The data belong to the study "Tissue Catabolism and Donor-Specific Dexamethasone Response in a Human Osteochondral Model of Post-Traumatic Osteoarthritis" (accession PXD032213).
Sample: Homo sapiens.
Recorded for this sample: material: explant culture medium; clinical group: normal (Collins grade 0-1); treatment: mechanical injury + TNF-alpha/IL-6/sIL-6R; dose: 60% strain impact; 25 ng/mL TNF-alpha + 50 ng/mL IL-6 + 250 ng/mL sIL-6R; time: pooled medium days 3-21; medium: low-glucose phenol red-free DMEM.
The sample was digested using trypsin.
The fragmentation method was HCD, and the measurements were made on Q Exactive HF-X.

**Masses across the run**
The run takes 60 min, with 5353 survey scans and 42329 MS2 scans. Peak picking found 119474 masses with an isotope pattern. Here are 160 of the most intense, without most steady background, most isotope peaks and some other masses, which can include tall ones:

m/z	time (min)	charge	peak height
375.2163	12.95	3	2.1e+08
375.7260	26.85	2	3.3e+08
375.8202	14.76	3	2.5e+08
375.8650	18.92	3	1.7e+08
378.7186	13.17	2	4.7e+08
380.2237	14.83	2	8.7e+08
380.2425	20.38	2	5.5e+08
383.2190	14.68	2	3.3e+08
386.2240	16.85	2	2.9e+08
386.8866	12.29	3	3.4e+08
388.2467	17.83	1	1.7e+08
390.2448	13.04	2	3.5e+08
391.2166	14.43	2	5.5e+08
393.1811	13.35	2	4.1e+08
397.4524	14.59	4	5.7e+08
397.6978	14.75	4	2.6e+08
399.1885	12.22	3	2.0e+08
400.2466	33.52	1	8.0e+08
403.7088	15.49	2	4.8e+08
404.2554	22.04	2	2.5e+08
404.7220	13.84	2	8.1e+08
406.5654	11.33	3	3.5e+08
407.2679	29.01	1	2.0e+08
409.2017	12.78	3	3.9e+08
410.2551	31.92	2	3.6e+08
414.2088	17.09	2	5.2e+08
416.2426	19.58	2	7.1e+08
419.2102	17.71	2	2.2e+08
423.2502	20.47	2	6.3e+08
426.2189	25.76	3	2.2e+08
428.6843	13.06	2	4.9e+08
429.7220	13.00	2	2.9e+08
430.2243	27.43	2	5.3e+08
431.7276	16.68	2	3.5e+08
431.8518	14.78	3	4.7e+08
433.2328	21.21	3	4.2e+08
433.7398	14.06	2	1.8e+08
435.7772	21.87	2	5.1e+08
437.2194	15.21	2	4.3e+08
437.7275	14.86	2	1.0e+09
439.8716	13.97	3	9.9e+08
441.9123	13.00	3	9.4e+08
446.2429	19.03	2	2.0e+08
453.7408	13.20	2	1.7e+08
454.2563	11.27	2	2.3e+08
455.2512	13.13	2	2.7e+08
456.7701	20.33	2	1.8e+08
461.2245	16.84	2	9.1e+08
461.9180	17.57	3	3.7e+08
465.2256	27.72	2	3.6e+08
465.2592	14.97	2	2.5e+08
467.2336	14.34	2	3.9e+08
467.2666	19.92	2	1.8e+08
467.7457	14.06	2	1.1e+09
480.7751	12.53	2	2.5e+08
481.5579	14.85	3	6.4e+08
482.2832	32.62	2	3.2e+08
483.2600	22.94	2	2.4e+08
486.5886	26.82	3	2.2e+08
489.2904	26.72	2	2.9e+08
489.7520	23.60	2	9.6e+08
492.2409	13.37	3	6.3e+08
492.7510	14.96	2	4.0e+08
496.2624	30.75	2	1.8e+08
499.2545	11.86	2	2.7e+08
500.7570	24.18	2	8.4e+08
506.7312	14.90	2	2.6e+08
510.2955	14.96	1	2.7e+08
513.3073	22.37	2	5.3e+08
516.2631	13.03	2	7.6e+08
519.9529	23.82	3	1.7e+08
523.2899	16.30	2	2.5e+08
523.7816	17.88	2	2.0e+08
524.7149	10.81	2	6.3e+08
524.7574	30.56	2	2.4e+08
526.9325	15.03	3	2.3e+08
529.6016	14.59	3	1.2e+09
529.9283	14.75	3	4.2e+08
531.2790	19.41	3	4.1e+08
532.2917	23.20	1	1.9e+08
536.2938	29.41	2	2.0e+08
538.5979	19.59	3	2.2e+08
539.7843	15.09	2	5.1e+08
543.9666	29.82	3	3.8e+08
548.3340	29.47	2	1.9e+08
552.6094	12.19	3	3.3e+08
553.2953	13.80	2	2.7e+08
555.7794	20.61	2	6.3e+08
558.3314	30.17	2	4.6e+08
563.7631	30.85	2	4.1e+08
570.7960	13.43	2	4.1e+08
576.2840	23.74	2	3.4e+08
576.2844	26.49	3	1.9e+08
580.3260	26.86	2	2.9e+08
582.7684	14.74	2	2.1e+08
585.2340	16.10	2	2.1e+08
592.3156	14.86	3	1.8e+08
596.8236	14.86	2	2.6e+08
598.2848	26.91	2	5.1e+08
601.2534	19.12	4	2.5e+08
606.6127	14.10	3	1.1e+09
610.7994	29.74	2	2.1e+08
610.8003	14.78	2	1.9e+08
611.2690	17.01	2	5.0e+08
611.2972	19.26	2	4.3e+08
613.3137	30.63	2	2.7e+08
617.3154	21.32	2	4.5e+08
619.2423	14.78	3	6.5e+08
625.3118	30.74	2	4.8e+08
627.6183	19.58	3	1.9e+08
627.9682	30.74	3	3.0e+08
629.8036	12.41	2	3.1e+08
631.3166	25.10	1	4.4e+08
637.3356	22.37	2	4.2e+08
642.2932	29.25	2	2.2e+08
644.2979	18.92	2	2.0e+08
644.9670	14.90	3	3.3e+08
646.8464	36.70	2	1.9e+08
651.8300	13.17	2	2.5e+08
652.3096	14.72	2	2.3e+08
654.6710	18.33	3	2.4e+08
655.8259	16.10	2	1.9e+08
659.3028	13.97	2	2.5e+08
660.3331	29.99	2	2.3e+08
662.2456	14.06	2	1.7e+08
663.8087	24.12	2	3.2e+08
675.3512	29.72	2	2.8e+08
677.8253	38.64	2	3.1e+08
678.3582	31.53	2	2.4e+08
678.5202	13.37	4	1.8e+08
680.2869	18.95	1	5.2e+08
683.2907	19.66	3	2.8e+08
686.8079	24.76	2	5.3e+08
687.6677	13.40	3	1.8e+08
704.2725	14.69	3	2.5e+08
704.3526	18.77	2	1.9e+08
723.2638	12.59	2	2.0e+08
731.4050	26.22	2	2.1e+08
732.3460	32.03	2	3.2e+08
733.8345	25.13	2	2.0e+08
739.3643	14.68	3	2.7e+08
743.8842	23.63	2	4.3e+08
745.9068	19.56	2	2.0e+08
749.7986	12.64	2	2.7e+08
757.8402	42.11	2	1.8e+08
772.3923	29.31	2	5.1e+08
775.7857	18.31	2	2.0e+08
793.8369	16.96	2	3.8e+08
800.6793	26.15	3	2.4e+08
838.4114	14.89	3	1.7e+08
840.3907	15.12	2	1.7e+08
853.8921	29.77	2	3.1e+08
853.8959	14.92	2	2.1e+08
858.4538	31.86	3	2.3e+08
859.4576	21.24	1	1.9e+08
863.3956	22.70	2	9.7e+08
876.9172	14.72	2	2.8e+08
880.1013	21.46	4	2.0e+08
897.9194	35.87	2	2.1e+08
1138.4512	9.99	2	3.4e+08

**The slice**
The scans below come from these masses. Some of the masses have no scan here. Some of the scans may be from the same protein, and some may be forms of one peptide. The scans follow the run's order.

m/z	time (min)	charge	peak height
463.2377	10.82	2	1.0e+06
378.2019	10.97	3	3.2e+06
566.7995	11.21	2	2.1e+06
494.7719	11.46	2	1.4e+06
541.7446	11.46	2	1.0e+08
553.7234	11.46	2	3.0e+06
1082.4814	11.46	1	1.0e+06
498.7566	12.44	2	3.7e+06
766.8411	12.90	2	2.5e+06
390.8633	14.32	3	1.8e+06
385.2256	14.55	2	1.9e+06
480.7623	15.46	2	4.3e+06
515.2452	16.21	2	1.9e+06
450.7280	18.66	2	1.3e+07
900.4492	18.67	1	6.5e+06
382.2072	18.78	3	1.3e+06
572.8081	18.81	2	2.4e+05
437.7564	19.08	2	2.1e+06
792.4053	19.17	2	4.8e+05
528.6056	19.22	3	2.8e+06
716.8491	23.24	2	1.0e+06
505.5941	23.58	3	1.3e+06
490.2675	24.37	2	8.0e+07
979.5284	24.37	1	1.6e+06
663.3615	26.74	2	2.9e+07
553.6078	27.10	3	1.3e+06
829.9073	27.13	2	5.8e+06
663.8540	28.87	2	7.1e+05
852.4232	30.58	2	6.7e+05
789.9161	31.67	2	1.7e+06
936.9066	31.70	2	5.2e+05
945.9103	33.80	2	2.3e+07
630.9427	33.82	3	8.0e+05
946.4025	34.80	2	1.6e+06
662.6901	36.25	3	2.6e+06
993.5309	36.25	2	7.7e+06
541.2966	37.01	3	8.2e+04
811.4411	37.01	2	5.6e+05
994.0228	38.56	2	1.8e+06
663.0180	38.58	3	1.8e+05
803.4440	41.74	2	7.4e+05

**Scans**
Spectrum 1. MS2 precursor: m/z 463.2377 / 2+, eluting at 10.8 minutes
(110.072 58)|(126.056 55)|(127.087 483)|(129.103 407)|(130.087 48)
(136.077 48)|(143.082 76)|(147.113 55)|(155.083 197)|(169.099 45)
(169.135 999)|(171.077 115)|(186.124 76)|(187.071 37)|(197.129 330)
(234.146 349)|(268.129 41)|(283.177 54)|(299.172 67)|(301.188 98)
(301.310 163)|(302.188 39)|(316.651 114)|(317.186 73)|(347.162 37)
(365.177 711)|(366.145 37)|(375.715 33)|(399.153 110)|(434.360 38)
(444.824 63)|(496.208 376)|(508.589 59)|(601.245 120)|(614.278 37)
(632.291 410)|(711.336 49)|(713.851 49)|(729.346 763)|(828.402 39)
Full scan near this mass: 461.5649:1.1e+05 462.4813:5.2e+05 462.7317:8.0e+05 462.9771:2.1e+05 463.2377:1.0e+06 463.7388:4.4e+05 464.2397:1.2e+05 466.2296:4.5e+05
Fragment annotation: y1 +K (147.113); y2 +S (234.146); y6 (632.291); y6^2+ (316.651); y7 +P (729.346); y7^2+ (365.177); b2 +PV (197.129); y1-H2O (129.103); y1-NH3 (130.087); y6-H2O (614.278); y7-H2O (711.336); a2 (169.135); internal PG-CO (127.087); internal PG (155.083); internal GE (187.071); internal PGED (399.153); internal PPGED (496.208)
Assignment: PVPPGEDSK, firm

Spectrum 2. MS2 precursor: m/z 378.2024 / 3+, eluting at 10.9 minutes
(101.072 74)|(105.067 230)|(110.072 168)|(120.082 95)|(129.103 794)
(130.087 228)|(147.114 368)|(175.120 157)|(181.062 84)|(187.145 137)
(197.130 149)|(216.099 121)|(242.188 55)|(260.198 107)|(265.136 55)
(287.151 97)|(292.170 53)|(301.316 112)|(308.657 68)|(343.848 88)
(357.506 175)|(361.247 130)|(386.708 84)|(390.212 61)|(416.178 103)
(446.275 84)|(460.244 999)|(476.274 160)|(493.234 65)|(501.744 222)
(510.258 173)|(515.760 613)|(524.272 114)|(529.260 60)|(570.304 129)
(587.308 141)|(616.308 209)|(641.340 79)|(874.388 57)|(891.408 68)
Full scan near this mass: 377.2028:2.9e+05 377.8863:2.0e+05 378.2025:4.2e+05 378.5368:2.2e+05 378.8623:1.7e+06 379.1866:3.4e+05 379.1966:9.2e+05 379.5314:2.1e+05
Fragment annotation: y1 +K (147.114); y2 +L (260.198); y3 +T (361.247); y4 +D (476.274); y8 (891.408); y9^2+ +K (510.258); b2 +IK (242.188); b5 +N[+0.9840]GD (529.260); b5^2+ (265.136); y1-H2O (129.103); y1-NH3 (130.087); y5-NH3 (587.308); y8-NH3 (874.388); y9-NH3^2+ (501.744); internal KN[+0.9840]GD (416.178); Q immonium (101.072)
Assignment: IKN[+0.9840]GDQDTLK, good

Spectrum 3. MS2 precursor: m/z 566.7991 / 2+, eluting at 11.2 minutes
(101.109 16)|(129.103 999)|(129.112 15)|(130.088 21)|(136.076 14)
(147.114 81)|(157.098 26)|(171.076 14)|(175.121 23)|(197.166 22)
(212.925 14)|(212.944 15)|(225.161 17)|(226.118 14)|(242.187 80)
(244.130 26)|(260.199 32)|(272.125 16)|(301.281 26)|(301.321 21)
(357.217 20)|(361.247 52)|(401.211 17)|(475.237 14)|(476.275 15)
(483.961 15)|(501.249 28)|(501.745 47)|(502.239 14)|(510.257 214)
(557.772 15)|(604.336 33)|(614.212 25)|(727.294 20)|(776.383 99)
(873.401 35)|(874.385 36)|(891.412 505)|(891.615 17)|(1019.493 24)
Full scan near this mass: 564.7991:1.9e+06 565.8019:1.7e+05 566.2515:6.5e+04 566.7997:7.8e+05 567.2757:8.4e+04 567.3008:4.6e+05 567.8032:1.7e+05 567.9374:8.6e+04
Same neutral mass as scan 2, in a different charge state and at about the same time. Recurring here: scan 2's b2, y1, y2, y3, y4, y8 and y9^2+.
Fragment annotation: y1 +K (147.114); y2 +L (260.199); y3 +T (361.247); y4 +D (476.275); y5 +Q (604.336); y7 +GD (776.383); y8 +N[+0.9840] (891.412); y9^2+ +K (510.257); b2 +IK (242.187); b3 +N[+0.9840] (357.217); b8 (873.401); y1-H2O (129.103); y1-NH3 (130.088); y8-NH3 (874.385); y9-H2O^2+ (501.249); y9-NH3^2+ (501.745); b2-NH3 (225.161); internal KN[+0.9840] (244.130); K immonium (101.109)
Assignment: IKN[+0.9840]GDQDTLK, firm

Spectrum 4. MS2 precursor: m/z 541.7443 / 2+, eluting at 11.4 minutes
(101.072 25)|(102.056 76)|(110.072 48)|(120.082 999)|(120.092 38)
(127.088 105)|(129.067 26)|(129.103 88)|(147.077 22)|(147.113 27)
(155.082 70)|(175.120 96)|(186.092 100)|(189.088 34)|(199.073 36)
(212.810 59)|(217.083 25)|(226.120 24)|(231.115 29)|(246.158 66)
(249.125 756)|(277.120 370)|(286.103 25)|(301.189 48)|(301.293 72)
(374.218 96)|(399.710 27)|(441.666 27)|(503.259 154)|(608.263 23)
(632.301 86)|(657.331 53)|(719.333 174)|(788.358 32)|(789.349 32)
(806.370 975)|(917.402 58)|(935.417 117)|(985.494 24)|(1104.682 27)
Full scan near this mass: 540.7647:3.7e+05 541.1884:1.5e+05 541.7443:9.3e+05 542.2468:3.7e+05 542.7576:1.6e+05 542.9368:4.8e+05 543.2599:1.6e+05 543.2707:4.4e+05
Fragment annotation: y1 +R (175.120); y2 +A (246.158); y3 +Q (374.218); y4 +E (503.259); y5 +E (632.301); y6 +S (719.333); y7 +S (806.370); y8 +E (935.417); b2 +FE (277.120); y7-H2O (788.358); y7-NH3 (789.349); y8-H2O (917.402); a2 (249.125); internal ES-CO (189.088); internal ES-H2O (199.073); internal ES (217.083); Q immonium (101.072); E immonium (102.056); F immonium (120.082)
Assignment: FESSEEQAR, firm

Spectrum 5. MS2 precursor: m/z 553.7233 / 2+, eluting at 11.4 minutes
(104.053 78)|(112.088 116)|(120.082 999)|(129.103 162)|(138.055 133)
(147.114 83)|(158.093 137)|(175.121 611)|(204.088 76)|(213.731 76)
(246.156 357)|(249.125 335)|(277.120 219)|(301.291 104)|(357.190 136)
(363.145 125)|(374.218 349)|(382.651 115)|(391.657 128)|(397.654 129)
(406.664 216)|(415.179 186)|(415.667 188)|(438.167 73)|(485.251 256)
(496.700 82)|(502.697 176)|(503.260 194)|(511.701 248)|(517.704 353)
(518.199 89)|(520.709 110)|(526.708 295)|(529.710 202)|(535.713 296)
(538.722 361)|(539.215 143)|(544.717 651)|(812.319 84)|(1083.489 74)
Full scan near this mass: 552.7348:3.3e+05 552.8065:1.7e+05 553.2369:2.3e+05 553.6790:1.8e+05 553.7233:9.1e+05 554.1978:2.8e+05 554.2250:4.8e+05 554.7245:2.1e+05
Against scan 4, the neutral mass is about 23.96 Da heavier. The peaks in common include that scan's b2, y1, y2, y3 and y4.
Fragment annotation: y1 +R (175.121); y2 +A (246.156); y3 +Q (374.218); y4 +E (503.260); y7^2+ +SSE[+23.9581] (415.667); b2 +FE (277.120); y1-NH3 (158.093); y3-NH3 (357.190); y4-H2O (485.251); y6-H2O^2+ (363.145); y7-H2O (812.319); y7-H2O^2+ (406.664); a2 (249.125); parent-H2O^2+ (544.717); R-NH3 immonium (112.088); F immonium (120.082)
Assignment: FESSEEQAR with an aluminium ion in place of three protons (+23.958 Da) (unlocalised), good

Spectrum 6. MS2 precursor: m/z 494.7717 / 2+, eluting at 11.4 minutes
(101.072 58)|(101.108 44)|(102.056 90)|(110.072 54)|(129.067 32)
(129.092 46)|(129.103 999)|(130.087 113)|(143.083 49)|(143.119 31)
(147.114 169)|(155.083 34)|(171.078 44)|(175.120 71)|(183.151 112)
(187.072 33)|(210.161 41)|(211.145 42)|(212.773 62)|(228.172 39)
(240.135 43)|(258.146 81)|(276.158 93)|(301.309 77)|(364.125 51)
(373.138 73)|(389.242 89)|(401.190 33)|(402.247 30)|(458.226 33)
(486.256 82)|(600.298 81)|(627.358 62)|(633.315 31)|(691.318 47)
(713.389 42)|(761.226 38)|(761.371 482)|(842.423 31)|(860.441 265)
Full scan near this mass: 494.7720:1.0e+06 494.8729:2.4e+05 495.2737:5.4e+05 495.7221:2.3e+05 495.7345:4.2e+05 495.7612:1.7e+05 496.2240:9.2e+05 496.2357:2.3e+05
Fragment annotation: y1 +K (147.114); y2 +E (276.158); y3 +I (389.242); y5 +ED (633.315); y7 +GA (761.371); y8 +V (860.441); b2 +KV (228.172); b6 (600.298); b7 +I (713.389); b8 +E (842.423); y1-H2O (129.103); y1-NH3 (130.087); y2-H2O (258.146); b2-H2O (210.161); b2-NH3 (211.145); a1 (101.108); parent-NH3^2+ (486.256); internal GA-CO (101.072); internal GA (129.067); internal GAED (373.138); E immonium (102.056)
Assignment: KVGAEDIEK, firm

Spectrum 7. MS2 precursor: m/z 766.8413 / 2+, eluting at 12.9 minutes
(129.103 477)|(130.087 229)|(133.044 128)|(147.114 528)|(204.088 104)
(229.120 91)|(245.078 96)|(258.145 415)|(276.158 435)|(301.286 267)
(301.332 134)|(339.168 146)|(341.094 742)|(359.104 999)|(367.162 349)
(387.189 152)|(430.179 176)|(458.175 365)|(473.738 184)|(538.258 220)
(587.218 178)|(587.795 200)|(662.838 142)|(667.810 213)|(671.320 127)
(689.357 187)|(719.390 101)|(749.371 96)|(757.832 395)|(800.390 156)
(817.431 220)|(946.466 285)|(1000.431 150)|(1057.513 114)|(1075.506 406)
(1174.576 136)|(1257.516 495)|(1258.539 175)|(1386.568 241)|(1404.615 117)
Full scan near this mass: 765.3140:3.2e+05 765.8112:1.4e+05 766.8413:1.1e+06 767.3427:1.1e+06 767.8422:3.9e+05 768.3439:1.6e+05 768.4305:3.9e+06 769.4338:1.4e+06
Fragment annotation: y1 +K (147.114); y2 +E (276.158); y5 +RQE (689.357); y6 +Q (817.431); y7 +E (946.466); y7^2+ (473.738); y8 +E (1075.506); y8^2+ (538.258); y9 +V (1174.576); y9^2+ (587.795); y10^2+ +C[+57.0215] (667.810); b3 +[-17.0265]-QSC[+57.0215] (359.104); b4 +V (458.175); b5 +E (587.218); b8 +EQR (1000.431); b10 +QE (1257.516); b11 +E (1386.568); y1-H2O (129.103); y1-NH3 (130.087); y2-H2O (258.145); y3-H2O (387.189); y6-NH3 (800.390); y11-NH3 (1404.615); b3-H2O (341.094); a4 (430.179); parent-H2O^2+ (757.832); internal VE (229.120); C(cam) immonium (133.044)
Assignment: [-17.0265]-QSC[+57.0215]VEEQRQEEK, firm

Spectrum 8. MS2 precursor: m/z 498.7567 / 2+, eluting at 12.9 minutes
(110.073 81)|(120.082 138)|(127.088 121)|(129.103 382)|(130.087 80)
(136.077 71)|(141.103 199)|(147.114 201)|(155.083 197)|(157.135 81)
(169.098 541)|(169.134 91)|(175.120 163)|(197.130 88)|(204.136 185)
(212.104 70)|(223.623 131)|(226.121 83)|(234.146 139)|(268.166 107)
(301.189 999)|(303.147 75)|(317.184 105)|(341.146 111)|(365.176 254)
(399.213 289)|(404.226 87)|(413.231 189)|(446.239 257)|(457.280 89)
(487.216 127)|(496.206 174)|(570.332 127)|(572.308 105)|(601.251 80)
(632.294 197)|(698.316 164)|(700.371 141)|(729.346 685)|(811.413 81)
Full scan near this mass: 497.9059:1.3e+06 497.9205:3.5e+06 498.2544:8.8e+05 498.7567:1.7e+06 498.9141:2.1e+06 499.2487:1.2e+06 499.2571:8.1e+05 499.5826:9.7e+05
Relative to scan 1, this peptide measures about 71.04 Da heavier. The peaks in common include scan 1's y1, y2, y6, y7 and y7^2+. Shifted by that mass: that scan's b2 to 268.166 (b3 here).
Fragment annotation: y1 +K (147.114); y2 +S (234.146); y6 (632.294); y7 +P (729.346); y7^2+ (365.176); b2 +AP (169.098); b3 +V (268.166); y1-H2O (129.103); y1-NH3 (130.087); a2 (141.103); internal PPGED (496.206)
Assignment: APVPPGEDSK, firm

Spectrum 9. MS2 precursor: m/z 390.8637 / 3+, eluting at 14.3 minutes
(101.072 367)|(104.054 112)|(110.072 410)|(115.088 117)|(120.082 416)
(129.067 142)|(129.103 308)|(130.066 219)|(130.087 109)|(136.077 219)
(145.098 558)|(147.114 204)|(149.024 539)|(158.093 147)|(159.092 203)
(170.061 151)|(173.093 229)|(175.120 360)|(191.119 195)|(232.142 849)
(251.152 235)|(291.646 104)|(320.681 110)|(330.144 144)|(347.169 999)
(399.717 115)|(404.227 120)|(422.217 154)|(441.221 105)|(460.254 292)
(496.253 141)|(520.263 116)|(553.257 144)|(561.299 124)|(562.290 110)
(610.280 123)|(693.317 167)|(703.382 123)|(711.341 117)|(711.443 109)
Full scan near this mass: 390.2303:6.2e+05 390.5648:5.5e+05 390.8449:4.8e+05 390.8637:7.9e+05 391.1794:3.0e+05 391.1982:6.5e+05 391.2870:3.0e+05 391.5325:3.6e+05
Fragment annotation: y1 +R (175.120); y2 +G (232.142); y3 +N[+0.9840] (347.169); y4 +L (460.254); y5 +T (561.299); y7 +AA (703.382); b6 (610.280); y1-NH3 (158.093); y3-NH3 (330.144); b7-H2O (693.317); H immonium (110.072)
Assignment: GC[+57.0215]LHAATLN[+0.9840]GR, firm

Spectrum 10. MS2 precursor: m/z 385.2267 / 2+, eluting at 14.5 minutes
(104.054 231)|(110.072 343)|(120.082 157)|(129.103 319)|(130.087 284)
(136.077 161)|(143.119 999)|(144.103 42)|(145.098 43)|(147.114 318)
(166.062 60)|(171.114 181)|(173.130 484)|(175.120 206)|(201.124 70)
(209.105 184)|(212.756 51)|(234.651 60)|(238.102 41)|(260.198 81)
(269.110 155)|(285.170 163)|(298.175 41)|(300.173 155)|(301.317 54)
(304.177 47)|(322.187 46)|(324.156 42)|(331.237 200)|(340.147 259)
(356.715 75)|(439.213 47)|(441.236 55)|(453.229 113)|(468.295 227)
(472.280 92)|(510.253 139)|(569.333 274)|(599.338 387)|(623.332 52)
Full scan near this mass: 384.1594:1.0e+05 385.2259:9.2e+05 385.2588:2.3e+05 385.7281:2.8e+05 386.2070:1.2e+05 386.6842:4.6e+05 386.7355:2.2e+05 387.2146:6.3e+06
Fragment annotation: y1 +K (147.114); y2 +L (260.198); y3 +A (331.237); y4 +H (468.295); y4^2+ (234.651); y5 +M (599.338); y5^2+ (300.173); y6^2+ +L (356.715); b2 +GL (171.114); b4 +MH (439.213); b5 +A (510.253); b6 +L (623.332); y1-H2O (129.103); y1-NH3 (130.087); a2 (143.119); internal HA (209.105); internal MH (269.110); internal HAL (322.187); internal MHA (340.147); internal LMHA (453.229); M immonium (104.054); H immonium (110.072)
Assignment: GLMHALK, firm

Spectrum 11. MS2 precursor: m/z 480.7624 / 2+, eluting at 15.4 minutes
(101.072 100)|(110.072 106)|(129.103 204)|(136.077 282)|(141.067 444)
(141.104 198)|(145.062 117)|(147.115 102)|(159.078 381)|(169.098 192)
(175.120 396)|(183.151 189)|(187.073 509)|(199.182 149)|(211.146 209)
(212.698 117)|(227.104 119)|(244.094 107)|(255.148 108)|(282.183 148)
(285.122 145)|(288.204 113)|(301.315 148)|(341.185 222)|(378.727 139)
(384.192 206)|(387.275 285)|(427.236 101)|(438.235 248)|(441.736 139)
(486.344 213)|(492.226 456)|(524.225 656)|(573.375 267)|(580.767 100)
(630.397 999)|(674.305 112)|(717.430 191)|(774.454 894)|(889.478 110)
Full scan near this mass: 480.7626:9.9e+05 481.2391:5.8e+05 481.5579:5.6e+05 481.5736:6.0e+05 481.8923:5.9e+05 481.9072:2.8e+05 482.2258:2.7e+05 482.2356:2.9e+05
Fragment annotation: y1 +R (175.120); y2 +L (288.204); y3 +V (387.275); y4 +V (486.344); y5 +S (573.375); y6 +G (630.397); y7 +S (717.430); y8 +G (774.454); y9 +D (889.478); b2 +AD (187.073); b3 +G (244.094); y8-H2O^2+ (378.727); a2 (159.078); internal GS (145.062)
Assignment: ADGSGSVVLR, firm

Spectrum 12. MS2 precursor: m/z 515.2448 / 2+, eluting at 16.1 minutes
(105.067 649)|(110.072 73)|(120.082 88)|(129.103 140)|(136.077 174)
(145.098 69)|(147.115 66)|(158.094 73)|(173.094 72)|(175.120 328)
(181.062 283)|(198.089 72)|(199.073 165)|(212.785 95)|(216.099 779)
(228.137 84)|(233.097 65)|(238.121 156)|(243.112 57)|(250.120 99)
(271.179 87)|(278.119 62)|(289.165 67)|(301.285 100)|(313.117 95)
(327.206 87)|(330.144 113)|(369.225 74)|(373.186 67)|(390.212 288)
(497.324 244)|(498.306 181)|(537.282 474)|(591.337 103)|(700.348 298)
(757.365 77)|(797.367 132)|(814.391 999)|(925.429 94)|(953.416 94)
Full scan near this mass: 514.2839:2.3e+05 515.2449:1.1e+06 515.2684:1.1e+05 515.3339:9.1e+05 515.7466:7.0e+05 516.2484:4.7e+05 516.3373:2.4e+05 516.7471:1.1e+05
Fragment annotation: y1 +R (175.120); y2 +N (289.165); y3 +T (390.212); y4 +F (537.282); y5 +Y (700.348); y6 +N (814.391); b2 +SQ (216.099); b3 +N (330.144); y1-NH3 (158.094); y3-NH3 (373.186); y6-NH3 (797.367); y7-NH3 (925.429); b2-H2O (198.089); b2-NH3 (199.073); b3-NH3 (313.117); internal QN (243.112); F immonium (120.082); Y immonium (136.077)
Assignment: SQNYFTNR, firm

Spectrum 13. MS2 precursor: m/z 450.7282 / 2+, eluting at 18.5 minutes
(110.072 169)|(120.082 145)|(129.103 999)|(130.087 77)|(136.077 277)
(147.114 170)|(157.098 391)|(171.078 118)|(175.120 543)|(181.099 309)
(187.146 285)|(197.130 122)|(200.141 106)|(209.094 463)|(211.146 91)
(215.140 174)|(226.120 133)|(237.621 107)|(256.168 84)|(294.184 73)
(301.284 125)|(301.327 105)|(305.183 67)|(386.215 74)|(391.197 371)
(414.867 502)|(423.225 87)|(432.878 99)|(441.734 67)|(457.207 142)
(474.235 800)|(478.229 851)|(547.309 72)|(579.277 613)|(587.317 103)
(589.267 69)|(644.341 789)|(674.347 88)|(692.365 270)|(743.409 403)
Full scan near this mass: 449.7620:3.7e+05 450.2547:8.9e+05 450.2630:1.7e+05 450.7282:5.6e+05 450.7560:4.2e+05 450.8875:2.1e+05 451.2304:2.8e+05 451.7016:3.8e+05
Fragment annotation: y1 +R (175.120); y3 +SE (391.197); y4 +S (478.229); y5 +T (579.277); y6 +L (692.365); b2 +[-17.0265]-QP (209.094); b4 +LT (423.225); y6-H2O (674.347); a2 (181.099); a3 (294.184)
Assignment: [-17.0265]-QPLTSSER, firm

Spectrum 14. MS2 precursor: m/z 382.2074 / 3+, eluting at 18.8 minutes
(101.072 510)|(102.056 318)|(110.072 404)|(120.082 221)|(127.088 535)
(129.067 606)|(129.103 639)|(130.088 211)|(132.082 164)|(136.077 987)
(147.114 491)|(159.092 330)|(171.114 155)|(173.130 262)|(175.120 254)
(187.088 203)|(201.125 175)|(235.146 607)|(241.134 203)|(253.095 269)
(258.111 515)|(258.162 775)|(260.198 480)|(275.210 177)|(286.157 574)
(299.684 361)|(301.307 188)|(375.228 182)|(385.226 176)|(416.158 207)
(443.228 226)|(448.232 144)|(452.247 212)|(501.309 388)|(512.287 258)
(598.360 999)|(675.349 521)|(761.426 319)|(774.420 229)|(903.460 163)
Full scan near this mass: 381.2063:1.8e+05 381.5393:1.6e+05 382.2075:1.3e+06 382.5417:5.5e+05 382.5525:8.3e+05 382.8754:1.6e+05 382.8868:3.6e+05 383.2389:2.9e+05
Fragment annotation: y1 +K (147.114); y2 +L (260.198); y3 +N[+0.9840] (375.228); y4 +H (512.287); y5 +Y (675.349); y6 +V (774.420); y7 +E (903.460); b2 +IG (171.114); y1-H2O (129.103); y1-NH3 (130.088); y7-H2O^2+ (443.228); internal GAE (258.111); internal YHN[+0.9840] (416.158); E immonium (102.056); H immonium (110.072); Y immonium (136.077)
Assignment: IGAEVYHN[+0.9840]LK, firm

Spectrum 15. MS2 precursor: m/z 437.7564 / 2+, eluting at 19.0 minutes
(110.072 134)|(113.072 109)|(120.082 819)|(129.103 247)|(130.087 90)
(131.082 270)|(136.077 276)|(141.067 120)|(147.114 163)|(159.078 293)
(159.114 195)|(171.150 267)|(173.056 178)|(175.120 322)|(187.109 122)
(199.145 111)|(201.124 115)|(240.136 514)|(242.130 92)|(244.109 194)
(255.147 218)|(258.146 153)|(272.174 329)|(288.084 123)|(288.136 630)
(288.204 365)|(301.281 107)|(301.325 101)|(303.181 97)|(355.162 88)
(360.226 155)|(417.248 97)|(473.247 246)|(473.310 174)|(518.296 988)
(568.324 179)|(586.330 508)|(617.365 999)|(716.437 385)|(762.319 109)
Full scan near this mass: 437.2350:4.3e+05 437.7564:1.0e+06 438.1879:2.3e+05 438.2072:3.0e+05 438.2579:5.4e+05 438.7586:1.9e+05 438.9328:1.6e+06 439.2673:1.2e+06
Fragment annotation: y1 +R (175.120); y2 +L (288.204); y3 +E (417.248); y4 +T (518.296); y5 +V (617.365); y6 +V (716.437); b2 +AS (159.078); b3 +V (258.146); b2-H2O (141.067); b3-H2O (240.136); a2 (131.082); internal SV-CO (159.114); internal VV-CO (171.150); internal SV (187.109); internal VV (199.145); internal VT (201.124)
Assignment: ASVVTELR, firm

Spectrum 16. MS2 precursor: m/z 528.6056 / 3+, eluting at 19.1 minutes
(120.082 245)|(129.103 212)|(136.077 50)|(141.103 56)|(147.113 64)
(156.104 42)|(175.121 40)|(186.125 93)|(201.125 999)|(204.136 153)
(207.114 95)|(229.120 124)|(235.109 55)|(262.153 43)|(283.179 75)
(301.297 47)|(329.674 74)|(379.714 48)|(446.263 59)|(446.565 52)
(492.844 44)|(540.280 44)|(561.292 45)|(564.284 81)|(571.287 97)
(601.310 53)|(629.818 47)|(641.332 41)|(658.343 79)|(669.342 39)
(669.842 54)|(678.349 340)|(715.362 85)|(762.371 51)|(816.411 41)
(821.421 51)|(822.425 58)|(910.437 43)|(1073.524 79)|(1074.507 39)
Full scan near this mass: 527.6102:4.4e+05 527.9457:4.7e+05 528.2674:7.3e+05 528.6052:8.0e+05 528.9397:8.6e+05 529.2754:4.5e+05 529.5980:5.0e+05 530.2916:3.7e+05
Fragment annotation: y1 +K (147.113); y2 +G (204.136); y4 +LE (446.263); y5 +D (561.292); y6 +P (658.343); y6^2+ (329.674); y7 +G (715.362); y8 +T (816.411); y11 +GEA (1073.524); y12^2+ +K (601.310); y13^2+ +G (629.818); y14^2+ +P (678.349); b2 +DI (229.120); y1-H2O (129.103); y2-H2O (186.125); y14-H2O^2+ (669.342); y14-NH3^2+ (669.842); a2 (201.125); internal PGK (283.179); internal PGKGEA (540.280)
Assignment: DIPGKGEATGPDLEGK, firm

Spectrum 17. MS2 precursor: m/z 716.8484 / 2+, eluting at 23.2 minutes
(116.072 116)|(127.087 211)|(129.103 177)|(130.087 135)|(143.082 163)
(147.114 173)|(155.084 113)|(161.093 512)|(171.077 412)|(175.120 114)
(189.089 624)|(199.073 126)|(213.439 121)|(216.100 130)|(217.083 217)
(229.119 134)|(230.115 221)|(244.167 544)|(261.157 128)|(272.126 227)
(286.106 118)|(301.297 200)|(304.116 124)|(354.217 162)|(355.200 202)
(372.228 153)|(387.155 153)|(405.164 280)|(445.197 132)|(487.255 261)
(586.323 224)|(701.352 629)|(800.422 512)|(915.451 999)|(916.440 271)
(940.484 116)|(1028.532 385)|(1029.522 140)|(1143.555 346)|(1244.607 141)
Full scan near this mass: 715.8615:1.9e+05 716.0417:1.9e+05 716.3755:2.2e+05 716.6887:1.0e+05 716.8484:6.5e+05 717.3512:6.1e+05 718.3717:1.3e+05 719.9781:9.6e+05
Fragment annotation: y1 +K (147.114); y2 +P (244.167); y3 +Q (372.228); y4 +D (487.255); y5 +V (586.323); y6 +D (701.352); y7 +V (800.422); y8 +D (915.451); y9 +L (1028.532); y10 +D (1143.555); y11 +T (1244.607); b2 +TS (189.089); b4 +TD (405.164); y1-H2O (129.103); y1-NH3 (130.087); y3-H2O (354.217); y3-NH3 (355.200); b2-H2O (171.077); b3-H2O (272.126); b4-H2O (387.155); a2 (161.093); internal TD-H2O (199.073); internal TD (217.083); internal DL (229.119); internal STD-H2O (286.106); internal STD (304.116); internal TDLD (445.197)
Assignment: TSTDLDVDVDQPK, firm

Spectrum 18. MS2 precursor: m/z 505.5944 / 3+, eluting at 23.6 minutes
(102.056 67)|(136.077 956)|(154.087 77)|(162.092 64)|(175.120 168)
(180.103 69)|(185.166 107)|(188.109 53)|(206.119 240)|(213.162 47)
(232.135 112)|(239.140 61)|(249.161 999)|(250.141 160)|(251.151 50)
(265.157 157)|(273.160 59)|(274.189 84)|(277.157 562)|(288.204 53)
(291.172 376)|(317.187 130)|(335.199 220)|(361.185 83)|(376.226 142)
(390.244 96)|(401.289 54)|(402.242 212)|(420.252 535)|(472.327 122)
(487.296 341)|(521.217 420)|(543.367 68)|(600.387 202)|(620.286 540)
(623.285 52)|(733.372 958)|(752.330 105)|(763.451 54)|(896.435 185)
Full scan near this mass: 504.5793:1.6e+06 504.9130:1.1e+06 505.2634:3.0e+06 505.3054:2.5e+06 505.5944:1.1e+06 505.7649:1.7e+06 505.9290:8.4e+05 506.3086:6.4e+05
Fragment annotation: y1 +R (175.120); y2 +I (288.204); y3 +L (401.289); y4 +A (472.327); y5 +A (543.367); y6 +G (600.387); y7 +Y (763.451); b2 +LH (251.151); b5 +DQE (623.285); b6 +E (752.330); E immonium (102.056); Y immonium (136.077)
Assignment: LHDQEEYGAALIR, firm

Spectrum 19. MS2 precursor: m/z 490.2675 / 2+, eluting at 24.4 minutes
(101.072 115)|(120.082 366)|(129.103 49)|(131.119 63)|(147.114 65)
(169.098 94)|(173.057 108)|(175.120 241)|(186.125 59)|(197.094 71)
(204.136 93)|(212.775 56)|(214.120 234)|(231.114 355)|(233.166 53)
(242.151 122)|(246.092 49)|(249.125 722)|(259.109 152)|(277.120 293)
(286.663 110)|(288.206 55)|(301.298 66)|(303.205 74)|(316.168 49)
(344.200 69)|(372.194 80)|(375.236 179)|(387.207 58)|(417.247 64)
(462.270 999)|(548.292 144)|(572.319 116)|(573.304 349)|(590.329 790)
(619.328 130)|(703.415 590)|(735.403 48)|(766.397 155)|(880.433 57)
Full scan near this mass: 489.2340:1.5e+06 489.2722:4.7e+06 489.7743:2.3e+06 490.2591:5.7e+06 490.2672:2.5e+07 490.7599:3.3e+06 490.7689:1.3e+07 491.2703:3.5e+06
Fragment annotation: y1 +R (175.120); y2 +L (288.206); y3 +S (375.236); y4 +S (462.270); y5 +Q (590.329); y6 +L (703.415); b2 +EF (277.120); y5-H2O (572.319); y5-NH3 (573.304); y5-H2O^2+ (286.663); b2-H2O (259.109); b3-H2O (372.194); a2 (249.125); internal LQ (242.151); Q immonium (101.072); F immonium (120.082)
Assignment: EFLQSSLR, firm

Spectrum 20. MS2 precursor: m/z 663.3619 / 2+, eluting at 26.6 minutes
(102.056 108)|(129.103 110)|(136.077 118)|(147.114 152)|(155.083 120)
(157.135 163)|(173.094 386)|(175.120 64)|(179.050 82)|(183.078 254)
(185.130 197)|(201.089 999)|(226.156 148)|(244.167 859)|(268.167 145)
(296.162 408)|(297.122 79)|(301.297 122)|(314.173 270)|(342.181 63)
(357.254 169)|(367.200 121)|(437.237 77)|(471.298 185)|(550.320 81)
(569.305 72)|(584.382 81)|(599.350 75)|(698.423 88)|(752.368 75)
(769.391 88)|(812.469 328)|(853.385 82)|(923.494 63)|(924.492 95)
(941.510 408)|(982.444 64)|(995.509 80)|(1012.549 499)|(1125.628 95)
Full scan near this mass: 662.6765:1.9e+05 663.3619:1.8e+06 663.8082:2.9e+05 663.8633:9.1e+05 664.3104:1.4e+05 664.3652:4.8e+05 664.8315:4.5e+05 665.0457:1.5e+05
Fragment annotation: y1 +K (147.114); y2 +P (244.167); y3 +L (357.254); y4 +N (471.298); y5 +L (584.382); y6 +N (698.423); y7 +N (812.469); y8 +E (941.510); y9 +A (1012.549); y10 +L (1125.628); b2 +EA (201.089); b3 +L (314.173); y1-H2O (129.103); y2-H2O (226.156); y8-H2O (923.494); y8-NH3 (924.492); b2-H2O (183.078); b3-H2O (296.162); b4-H2O (367.200); a1 (102.056); a2 (173.094); internal AL-CO (157.135); internal AL (185.130); internal NNL (342.181)
Assignment: EALAENNLNLPK, firm

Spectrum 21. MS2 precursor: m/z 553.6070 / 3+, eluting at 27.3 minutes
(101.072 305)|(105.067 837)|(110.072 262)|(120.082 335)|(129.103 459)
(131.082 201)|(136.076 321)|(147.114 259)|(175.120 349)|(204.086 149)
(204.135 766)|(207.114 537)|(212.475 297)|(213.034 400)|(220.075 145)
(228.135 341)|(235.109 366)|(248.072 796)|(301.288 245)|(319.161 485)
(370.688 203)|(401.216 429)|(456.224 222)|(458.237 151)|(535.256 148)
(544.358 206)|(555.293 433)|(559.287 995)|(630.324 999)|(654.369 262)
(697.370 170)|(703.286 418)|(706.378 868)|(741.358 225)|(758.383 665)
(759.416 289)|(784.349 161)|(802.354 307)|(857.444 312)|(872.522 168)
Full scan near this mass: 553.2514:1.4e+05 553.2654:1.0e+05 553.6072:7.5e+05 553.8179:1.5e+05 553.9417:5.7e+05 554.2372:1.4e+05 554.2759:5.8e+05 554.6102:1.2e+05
Fragment annotation: y1 +R (175.120); y3 +PE (401.216); y5 +GT (559.287); y6 +A (630.324); y7 +Q (758.383); y8 +V (857.444); y14^2+ (706.378); b2 +SC[+57.0215] (248.072); b7 (703.286); b8 +V (802.354); y7-NH3 (741.358); y7-H2O^2+ (370.688); y14-H2O^2+ (697.370); b8-H2O (784.349); a2 (220.075); internal VQ (228.135); internal PPGFG (456.224); internal PPGFGV (555.293); Q immonium (101.072); F immonium (120.082)
Assignment: SC[+57.0215]PPGFGVVQAGTPER, firm

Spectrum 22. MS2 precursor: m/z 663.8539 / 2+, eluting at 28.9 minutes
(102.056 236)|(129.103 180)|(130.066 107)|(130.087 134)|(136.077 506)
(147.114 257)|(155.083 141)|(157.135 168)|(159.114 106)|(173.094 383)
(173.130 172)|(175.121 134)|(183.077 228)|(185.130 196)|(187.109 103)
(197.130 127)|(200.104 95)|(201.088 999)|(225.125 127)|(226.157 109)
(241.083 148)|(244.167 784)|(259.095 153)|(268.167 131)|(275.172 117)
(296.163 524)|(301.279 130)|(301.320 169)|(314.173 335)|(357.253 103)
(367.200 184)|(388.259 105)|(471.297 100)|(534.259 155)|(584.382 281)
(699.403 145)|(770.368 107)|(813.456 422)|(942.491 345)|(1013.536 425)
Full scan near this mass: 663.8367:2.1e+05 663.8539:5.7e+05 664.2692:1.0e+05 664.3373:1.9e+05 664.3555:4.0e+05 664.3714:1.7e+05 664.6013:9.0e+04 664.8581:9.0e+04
Relative to scan 20, the neutral mass is about 0.98 Da heavier. The peaks in common include that scan's b2, b3, y1, y2, y3, y4 and y5. Moved by the same mass: scan 20's y6 to 699.403, y7 to 813.456, y8 to 942.491, y9 to 1013.536.
Fragment annotation: y1 +K (147.114); y2 +P (244.167); y3 +L (357.253); y4 +N (471.297); y5 +L (584.382); y6 +N[+0.9840] (699.403); y7 +N (813.456); y8 +E (942.491); y9 +A (1013.536); b2 +EA (201.088); b3 +L (314.173); y1-H2O (129.103); y1-NH3 (130.087); y2-H2O (226.157); b2-H2O (183.077); b3-H2O (296.163); b4-H2O (367.200); a1 (102.056); a2 (173.094); internal AL-CO (157.135); internal AL (185.130)
Assignment: EALAENN[+0.9840]LNLPK, good; EALAEN[+0.9840]NLNLPK, speculative
The doubt is over which residue is modified.

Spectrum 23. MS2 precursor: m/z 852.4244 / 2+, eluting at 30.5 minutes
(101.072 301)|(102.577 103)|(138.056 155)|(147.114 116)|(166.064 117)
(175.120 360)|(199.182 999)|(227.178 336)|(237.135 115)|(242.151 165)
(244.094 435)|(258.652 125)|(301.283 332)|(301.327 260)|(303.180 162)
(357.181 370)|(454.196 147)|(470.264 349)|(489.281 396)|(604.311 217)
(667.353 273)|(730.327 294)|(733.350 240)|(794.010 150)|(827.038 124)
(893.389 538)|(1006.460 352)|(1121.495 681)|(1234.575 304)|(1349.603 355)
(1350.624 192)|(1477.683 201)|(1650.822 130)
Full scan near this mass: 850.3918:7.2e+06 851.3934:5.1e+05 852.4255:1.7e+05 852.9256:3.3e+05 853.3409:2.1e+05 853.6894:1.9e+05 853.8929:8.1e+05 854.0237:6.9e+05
Fragment annotation: y1 +R (175.120); y2 +Q (303.180); y4 +SV (489.281); y5 +N[+0.9840] (604.311); y6 +E (733.350); y7 +C[+57.0215] (893.389); y8 +L (1006.460); y9 +D (1121.495); y10 +I (1234.575); y11 +D (1349.603); y12 +Q (1477.683); b2 +II (227.178); b4 +QD (470.264); y12-H2O^2+ (730.327); a2 (199.182); internal IQ (242.151); internal QD (244.094); internal IQD (357.181); Q immonium (101.072)
Assignment: IIQDIDLC[+57.0215]EN[+0.9840]SVQR, firm

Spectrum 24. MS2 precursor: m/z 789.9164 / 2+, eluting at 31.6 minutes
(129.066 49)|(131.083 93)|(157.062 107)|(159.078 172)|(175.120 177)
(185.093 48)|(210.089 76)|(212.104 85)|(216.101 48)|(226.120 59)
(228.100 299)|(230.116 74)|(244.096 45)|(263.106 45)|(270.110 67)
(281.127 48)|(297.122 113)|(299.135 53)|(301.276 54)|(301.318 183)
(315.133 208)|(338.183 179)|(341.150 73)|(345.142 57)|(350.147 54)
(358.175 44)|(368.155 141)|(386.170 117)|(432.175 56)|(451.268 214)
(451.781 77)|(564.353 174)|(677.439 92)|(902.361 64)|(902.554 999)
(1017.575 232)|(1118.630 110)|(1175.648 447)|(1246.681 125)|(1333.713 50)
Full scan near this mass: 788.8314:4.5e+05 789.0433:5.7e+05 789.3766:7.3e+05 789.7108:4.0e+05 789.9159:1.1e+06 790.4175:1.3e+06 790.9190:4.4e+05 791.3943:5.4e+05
Fragment annotation: y1 +R (175.120); y2 +Y (338.183); y3 +L (451.268); y4 +L (564.353); y5 +L (677.439); y7 +PQ (902.554); y7^2+ (451.781); y8 +D (1017.575); y9 +T (1118.630); y10 +G (1175.648); y11 +A (1246.681); y12 +S (1333.713); b2 +AS (159.078); b3-H2O (228.100); b4-H2O (315.133); b5-H2O (386.170); a2 (131.083); internal AG (129.066); internal AGT-H2O (212.104); internal SAG (216.101); internal PQ (226.120); internal AGT (230.116); internal DPQ (341.150); internal AGTD (345.142)
Assignment: ASSSAGTDPQLLLYR, firm

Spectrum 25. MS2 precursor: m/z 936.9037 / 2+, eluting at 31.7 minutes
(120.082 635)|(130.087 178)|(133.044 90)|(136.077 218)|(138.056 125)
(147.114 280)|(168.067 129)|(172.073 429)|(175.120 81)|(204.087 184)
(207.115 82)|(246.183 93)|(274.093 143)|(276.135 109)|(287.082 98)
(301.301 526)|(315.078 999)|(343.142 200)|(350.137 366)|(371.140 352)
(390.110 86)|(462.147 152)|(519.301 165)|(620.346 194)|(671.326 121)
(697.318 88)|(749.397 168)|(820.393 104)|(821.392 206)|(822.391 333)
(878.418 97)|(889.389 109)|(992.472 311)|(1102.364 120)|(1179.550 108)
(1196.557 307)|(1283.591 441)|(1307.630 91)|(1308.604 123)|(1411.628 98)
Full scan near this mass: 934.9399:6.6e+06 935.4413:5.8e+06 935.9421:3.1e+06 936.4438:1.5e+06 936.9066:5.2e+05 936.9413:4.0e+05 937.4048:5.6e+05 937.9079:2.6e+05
Fragment annotation: y1 +K (147.114); y2 +V (246.183); y4 +C[+57.0215]L (519.301); y5 +T (620.346); y6 +E (749.397); y7 +E (878.418); y8 +N (992.472); y10 +GF (1196.557); y11 +S (1283.591); y12 +Q (1411.628); b3 +D[-18.0106]GC[+57.0215] (315.078); b4 +F (462.147); y1-NH3 (130.087); y10-NH3 (1179.550); y12-H2O^2+ (697.318); a3 (287.082); internal FQ (276.135); F immonium (120.082); C(cam) immonium (133.044)
Assignment: D[-18.0106]GC[+57.0215]FQSGFNEETC[+57.0215]LVK, good

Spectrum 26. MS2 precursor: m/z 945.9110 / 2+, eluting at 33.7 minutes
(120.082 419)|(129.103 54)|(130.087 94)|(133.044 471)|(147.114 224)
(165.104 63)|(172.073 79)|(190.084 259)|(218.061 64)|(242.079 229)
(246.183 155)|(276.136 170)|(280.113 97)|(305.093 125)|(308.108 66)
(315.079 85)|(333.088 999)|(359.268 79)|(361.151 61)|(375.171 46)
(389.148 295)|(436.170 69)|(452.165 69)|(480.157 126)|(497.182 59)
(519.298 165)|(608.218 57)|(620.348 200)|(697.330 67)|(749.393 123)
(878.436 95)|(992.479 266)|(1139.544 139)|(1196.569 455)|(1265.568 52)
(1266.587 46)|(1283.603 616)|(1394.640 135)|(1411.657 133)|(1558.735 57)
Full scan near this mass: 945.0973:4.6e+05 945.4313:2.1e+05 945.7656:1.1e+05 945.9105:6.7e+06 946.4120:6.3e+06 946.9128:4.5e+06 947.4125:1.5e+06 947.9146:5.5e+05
Against scan 25, this peptide measures about 18.01 Da heavier. Recurring here: scan 25's y4, y5, y6, y7, y8, y10, y11 and y12. Shifted by that mass: scan 25's b3 to 333.088, b4 to 480.157.
Fragment annotation: y1 +K (147.114); y2 +V (246.183); y3 +L (359.268); y4 +C[+57.0215] (519.298); y5 +T (620.348); y6 +E (749.393); y7 +E (878.436); y8 +N (992.479); y9 +F (1139.544); y10 +G (1196.569); y11 +S (1283.603); y12 +Q (1411.657); y13 +F (1558.735); b3 +DGC[+57.0215] (333.088); b4 +F (480.157); b5 +Q (608.218); y1-H2O (129.103); y1-NH3 (130.087); y11-NH3 (1266.587); y12-NH3 (1394.640); y12-H2O^2+ (697.330); b3-H2O (315.079); a3 (305.093); a4 (452.165); internal GC[+57.0215] (218.061); internal FQ (276.136); internal C[+57.0215]F-CO (280.113); internal C[+57.0215]F (308.108); internal TC[+57.0215]L (375.171); internal C[+57.0215]FQ (436.170); F immonium (120.082); C(cam) immonium (133.044)
Assignment: DGC[+57.0215]FQSGFNEETC[+57.0215]LVK, firm

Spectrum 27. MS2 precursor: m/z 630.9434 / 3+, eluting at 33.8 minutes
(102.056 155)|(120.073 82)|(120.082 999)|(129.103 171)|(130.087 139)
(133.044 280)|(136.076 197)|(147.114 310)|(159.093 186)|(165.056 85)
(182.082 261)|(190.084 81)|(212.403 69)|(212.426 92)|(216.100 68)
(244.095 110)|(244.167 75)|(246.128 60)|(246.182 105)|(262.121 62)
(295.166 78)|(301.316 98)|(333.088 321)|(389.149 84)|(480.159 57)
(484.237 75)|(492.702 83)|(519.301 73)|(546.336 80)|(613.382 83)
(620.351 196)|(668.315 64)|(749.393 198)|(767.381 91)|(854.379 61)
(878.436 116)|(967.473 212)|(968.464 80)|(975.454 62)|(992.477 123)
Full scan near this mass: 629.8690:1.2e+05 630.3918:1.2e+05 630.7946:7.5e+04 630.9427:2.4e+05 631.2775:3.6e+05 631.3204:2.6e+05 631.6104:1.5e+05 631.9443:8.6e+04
The same neutral mass as scan 26, at another charge and at about the same time. The peaks in common include that scan's b4, y1, y2, y4, y5, y6, y7 and y8.
Fragment annotation: y1 +K (147.114); y2 +V (246.182); y4 +C[+57.0215]L (519.301); y5 +T (620.351); y6 +E (749.393); y7 +E (878.436); y8 +N (992.477); b3 +DGC[+57.0215] (333.088); b4 +F (480.159); y1-H2O (129.103); y1-NH3 (130.087); y8-NH3 (975.454); internal QS (216.100); internal NE (244.095); internal FN (262.121); E immonium (102.056); F immonium (120.082); C(cam) immonium (133.044)
Assignment: DGC[+57.0215]FQSGFNEETC[+57.0215]LVK, firm

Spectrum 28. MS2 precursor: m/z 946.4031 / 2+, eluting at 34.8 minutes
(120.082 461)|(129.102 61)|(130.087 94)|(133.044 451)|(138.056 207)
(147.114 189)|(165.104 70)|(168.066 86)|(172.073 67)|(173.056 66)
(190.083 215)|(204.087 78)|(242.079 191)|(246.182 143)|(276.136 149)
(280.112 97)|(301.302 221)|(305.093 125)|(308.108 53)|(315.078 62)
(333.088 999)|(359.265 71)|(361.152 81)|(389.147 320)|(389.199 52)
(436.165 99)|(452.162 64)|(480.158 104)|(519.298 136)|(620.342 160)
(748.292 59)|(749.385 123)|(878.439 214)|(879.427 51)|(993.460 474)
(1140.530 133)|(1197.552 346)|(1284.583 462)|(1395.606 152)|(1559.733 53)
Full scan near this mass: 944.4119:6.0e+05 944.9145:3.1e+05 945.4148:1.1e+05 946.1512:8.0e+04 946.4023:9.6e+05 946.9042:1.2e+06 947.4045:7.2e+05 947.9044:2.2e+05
Against scan 27, the neutral mass is about 0.98 Da heavier. The peaks in common include scan 27's b3, b4, y1, y2, y4, y5, y6 and y7. Shifted by that mass: that scan's y8 to 993.460.
Fragment annotation: y1 +K (147.114); y2 +V (246.182); y3 +L (359.265); y4 +C[+57.0215] (519.298); y5 +T (620.342); y6 +E (749.385); y7 +E (878.439); y8 +N[+0.9840] (993.460); y9 +F (1140.530); y10 +G (1197.552); y11 +S (1284.583); b2 +DG (173.056); b3 +C[+57.0215] (333.088); b4 +F (480.158); y1-H2O (129.102); y1-NH3 (130.087); y12-NH3 (1395.606); b3-H2O (315.078); a3 (305.093); a4 (452.162); internal FQ (276.136); internal C[+57.0215]F-CO (280.112); internal C[+57.0215]F (308.108); internal C[+57.0215]FQ (436.165); F immonium (120.082); C(cam) immonium (133.044)
Assignment: DGC[+57.0215]FQSGFN[+0.9840]EETC[+57.0215]LVK, firm

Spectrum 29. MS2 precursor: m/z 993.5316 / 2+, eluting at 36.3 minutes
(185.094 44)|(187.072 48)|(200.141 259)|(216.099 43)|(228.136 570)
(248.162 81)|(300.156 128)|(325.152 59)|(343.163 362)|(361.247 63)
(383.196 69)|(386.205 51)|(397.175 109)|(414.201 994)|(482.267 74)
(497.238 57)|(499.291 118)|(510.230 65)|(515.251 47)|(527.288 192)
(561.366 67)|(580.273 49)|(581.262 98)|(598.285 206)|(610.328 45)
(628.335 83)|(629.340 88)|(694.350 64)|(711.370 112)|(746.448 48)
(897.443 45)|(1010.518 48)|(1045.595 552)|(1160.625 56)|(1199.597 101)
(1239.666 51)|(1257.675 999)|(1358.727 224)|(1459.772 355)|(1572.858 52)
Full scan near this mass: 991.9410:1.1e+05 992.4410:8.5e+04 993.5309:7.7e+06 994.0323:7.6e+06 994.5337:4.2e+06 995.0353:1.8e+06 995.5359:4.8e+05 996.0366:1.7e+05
Fragment annotation: y2 +TK (248.162); y3 +L (361.247); y5 +SL (561.366); y7 +NA (746.448); y10 +PTT (1045.595); y11 +D (1160.625); y12 +P (1257.675); y12^2+ (629.340); y13 +T (1358.727); y14 +T (1459.772); y15 +I (1572.858); b2 +NL (228.136); b3 +D (343.163); b4 +A (414.201); b5 +I (527.288); b6 +T (628.335); y12-H2O (1239.666); b3-H2O (325.152); b4-NH3 (397.175); b6-H2O (610.328); b7-H2O (711.370); a2 (200.141); a4 (386.205); a5 (499.291); internal DA (187.072); internal TN (216.099); internal LDA (300.156)
Assignment: NLDAITTPDPTTNASLLTK, firm

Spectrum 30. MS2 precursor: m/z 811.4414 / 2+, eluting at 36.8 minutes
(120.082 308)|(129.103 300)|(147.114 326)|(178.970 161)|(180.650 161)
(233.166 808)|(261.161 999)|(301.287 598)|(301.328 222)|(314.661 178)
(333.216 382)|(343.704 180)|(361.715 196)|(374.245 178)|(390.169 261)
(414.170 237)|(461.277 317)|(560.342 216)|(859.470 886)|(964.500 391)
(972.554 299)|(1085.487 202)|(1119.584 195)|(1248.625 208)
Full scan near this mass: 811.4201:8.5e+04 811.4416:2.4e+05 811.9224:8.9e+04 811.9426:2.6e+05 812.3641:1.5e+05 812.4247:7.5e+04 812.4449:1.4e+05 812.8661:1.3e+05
Fragment annotation: y1 +K (147.114); y3 +SV (333.216); y4 +Q (461.277); y5 +V (560.342); y8 +GNQ (859.470); y9 +I (972.554); y10 +M[+15.9949] (1119.584); y11 +E (1248.625); b2 +LF (261.161); b3 +L (374.245); y1-H2O (129.103); a2 (233.166); internal LEM[+15.9949] (390.169); F immonium (120.082)
Assignment: LFLEM[+15.9949]IGNQVQSVK, firm

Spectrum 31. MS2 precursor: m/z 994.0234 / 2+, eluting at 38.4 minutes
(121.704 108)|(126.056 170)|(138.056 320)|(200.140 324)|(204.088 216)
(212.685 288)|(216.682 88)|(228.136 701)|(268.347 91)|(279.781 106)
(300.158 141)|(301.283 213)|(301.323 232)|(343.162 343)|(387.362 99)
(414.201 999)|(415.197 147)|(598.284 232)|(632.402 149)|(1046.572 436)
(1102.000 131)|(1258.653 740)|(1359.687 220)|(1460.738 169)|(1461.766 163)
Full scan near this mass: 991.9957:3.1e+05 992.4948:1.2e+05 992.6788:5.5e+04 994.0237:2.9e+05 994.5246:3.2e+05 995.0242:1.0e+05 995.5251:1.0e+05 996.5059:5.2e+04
Compared with scan 29, the neutral mass is about 0.98 Da heavier. Recurring here: that scan's b2, b3 and b4. Moved by the same mass: scan 29's y10 to 1046.572, y12 to 1258.653, y13 to 1359.687, y14 to 1460.738.
Fragment annotation: y6 (632.402); y10 (1046.572); y12 +PD (1258.653); y13 +T (1359.687); y14 +T (1460.738); b2 +NL (228.136); b3 +D (343.162); b4 +A (414.201); a2 (200.140); internal LDA (300.158)
Assignment: NLDAITTPDPTTN[+0.9840]ASLLTK, good

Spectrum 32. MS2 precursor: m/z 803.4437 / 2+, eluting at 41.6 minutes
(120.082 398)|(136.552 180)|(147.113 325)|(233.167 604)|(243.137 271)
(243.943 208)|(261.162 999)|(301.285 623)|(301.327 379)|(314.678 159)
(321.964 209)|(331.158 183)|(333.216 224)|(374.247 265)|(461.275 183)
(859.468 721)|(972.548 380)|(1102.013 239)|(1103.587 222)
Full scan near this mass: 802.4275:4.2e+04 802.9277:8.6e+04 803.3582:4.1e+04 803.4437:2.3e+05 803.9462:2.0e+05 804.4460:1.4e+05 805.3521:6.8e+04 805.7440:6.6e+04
Compared with scan 30, the neutral mass is about 16.00 Da lighter. Recurring here: that scan's b2, b3, y1, y3, y4, y8 and y9. Shifted by that mass: that scan's y10 to 1103.587.
Fragment annotation: y1 +K (147.113); y3 +SV (333.216); y4 +Q (461.275); y8 (859.468); y9 +I (972.548); y10 +M (1103.587); b2 +LF (261.162); b3 +L (374.247); a2 (233.167); internal LE (243.137); F immonium (120.082)
Assignment: LFLEMIGNQVQSVK, firm

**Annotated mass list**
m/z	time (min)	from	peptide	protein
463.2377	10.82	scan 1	PVPPGEDSK	IL6
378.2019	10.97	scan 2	IKN[+0.9840]GDQDTLK	TNFRSF11B
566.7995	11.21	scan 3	IKN[+0.9840]GDQDTLK	TNFRSF11B
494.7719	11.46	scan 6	KVGAEDIEK	TNFRSF11B
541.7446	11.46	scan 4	FESSEEQAR	IL6
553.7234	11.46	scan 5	FESSEEQAR, carrying an aluminium ion in place of three protons (+23.958 Da) at an undetermined site	IL6
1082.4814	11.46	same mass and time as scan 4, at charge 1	FESSEEQAR	IL6
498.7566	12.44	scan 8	APVPPGEDSK	IL6
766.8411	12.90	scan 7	[-17.0265]-QSC[+57.0215]VEEQRQEEK	MEPE
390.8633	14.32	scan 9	GC[+57.0215]LHAATLN[+0.9840]GR	CSPG4
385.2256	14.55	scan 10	GLMHALK	TNFRSF11B
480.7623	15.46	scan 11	ADGSGSVVLR	LRP1
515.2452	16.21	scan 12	SQNYFTNR	MEPE
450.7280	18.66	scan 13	[-17.0265]-QPLTSSER	IL6
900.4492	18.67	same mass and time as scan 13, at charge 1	[-17.0265]-QPLTSSER	IL6
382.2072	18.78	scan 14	IGAEVYHN[+0.9840]LK	ENO1
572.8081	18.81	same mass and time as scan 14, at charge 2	IGAEVYHN[+0.9840]LK	ENO1
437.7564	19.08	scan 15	ASVVTELR	CXCL3
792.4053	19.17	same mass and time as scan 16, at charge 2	DIPGKGEATGPDLEGK	MEPE
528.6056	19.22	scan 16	DIPGKGEATGPDLEGK	MEPE
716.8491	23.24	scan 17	TSTDLDVDVDQPK	LTBP1
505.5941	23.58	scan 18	LHDQEEYGAALIR	MEPE
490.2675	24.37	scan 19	EFLQSSLR	IL6
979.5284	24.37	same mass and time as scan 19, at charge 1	EFLQSSLR	IL6
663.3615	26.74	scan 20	EALAENNLNLPK	IL6
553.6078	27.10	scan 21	SC[+57.0215]PPGFGVVQAGTPER	TNFRSF11B
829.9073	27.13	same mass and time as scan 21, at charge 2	SC[+57.0215]PPGFGVVQAGTPER	TNFRSF11B
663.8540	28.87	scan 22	EALAENN[+0.9840]LNLPK (site uncertain)	IL6
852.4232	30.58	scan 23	IIQDIDLC[+57.0215]EN[+0.9840]SVQR	TNFRSF11B
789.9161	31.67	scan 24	ASSSAGTDPQLLLYR	CSPG4
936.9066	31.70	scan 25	D[-18.0106]GC[+57.0215]FQSGFNEETC[+57.0215]LVK	IL6
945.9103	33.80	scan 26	DGC[+57.0215]FQSGFNEETC[+57.0215]LVK	IL6
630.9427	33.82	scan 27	DGC[+57.0215]FQSGFNEETC[+57.0215]LVK	IL6
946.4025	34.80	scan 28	DGC[+57.0215]FQSGFN[+0.9840]EETC[+57.0215]LVK	IL6
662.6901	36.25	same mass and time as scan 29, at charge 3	NLDAITTPDPTTNASLLTK	IL6
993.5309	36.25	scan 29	NLDAITTPDPTTNASLLTK	IL6
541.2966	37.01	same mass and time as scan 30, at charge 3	LFLEM[+15.9949]IGNQVQSVK	TNFRSF11B
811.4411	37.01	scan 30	LFLEM[+15.9949]IGNQVQSVK	TNFRSF11B
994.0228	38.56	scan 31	NLDAITTPDPTTN[+0.9840]ASLLTK	IL6
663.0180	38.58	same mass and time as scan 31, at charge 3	NLDAITTPDPTTN[+0.9840]ASLLTK	IL6
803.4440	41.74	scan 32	LFLEMIGNQVQSVK	TNFRSF11B

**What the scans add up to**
- Scans 1, 4, 5, 8, 13, 19, 20, 22, 25, 26, 27, 28, 29 and 31: 8 peptides of Interleukin-6 (IL6, P05231). These scans cover residues 28-37, 45-52, 83-94, 99-114, 133-141, 160-178 and 200-207 of its 212 residues.
- Scans 2, 3, 6, 10, 21, 23, 30 and 32: 6 peptides of Tumor necrosis factor receptor superfamily member 11B (TNFRSF11B, O00300). These scans cover residues 123-138, 270-283, 306-314, 334-350 and 384-397 of its 401 residues.
- Scans 7, 12, 16 and 18: 4 peptides of Matrix extracellular phosphoglycoprotein (MEPE, Q9NQ76). These scans cover residues 29-40, 86-93, 136-148 and 264-279 of its 525 residues.
- Scans 9 and 24: 2 peptides of Chondroitin sulfate proteoglycan 4 (CSPG4, Q6UVK1). These scans cover residues 168-178 and 1607-1621 of its 2322 residues.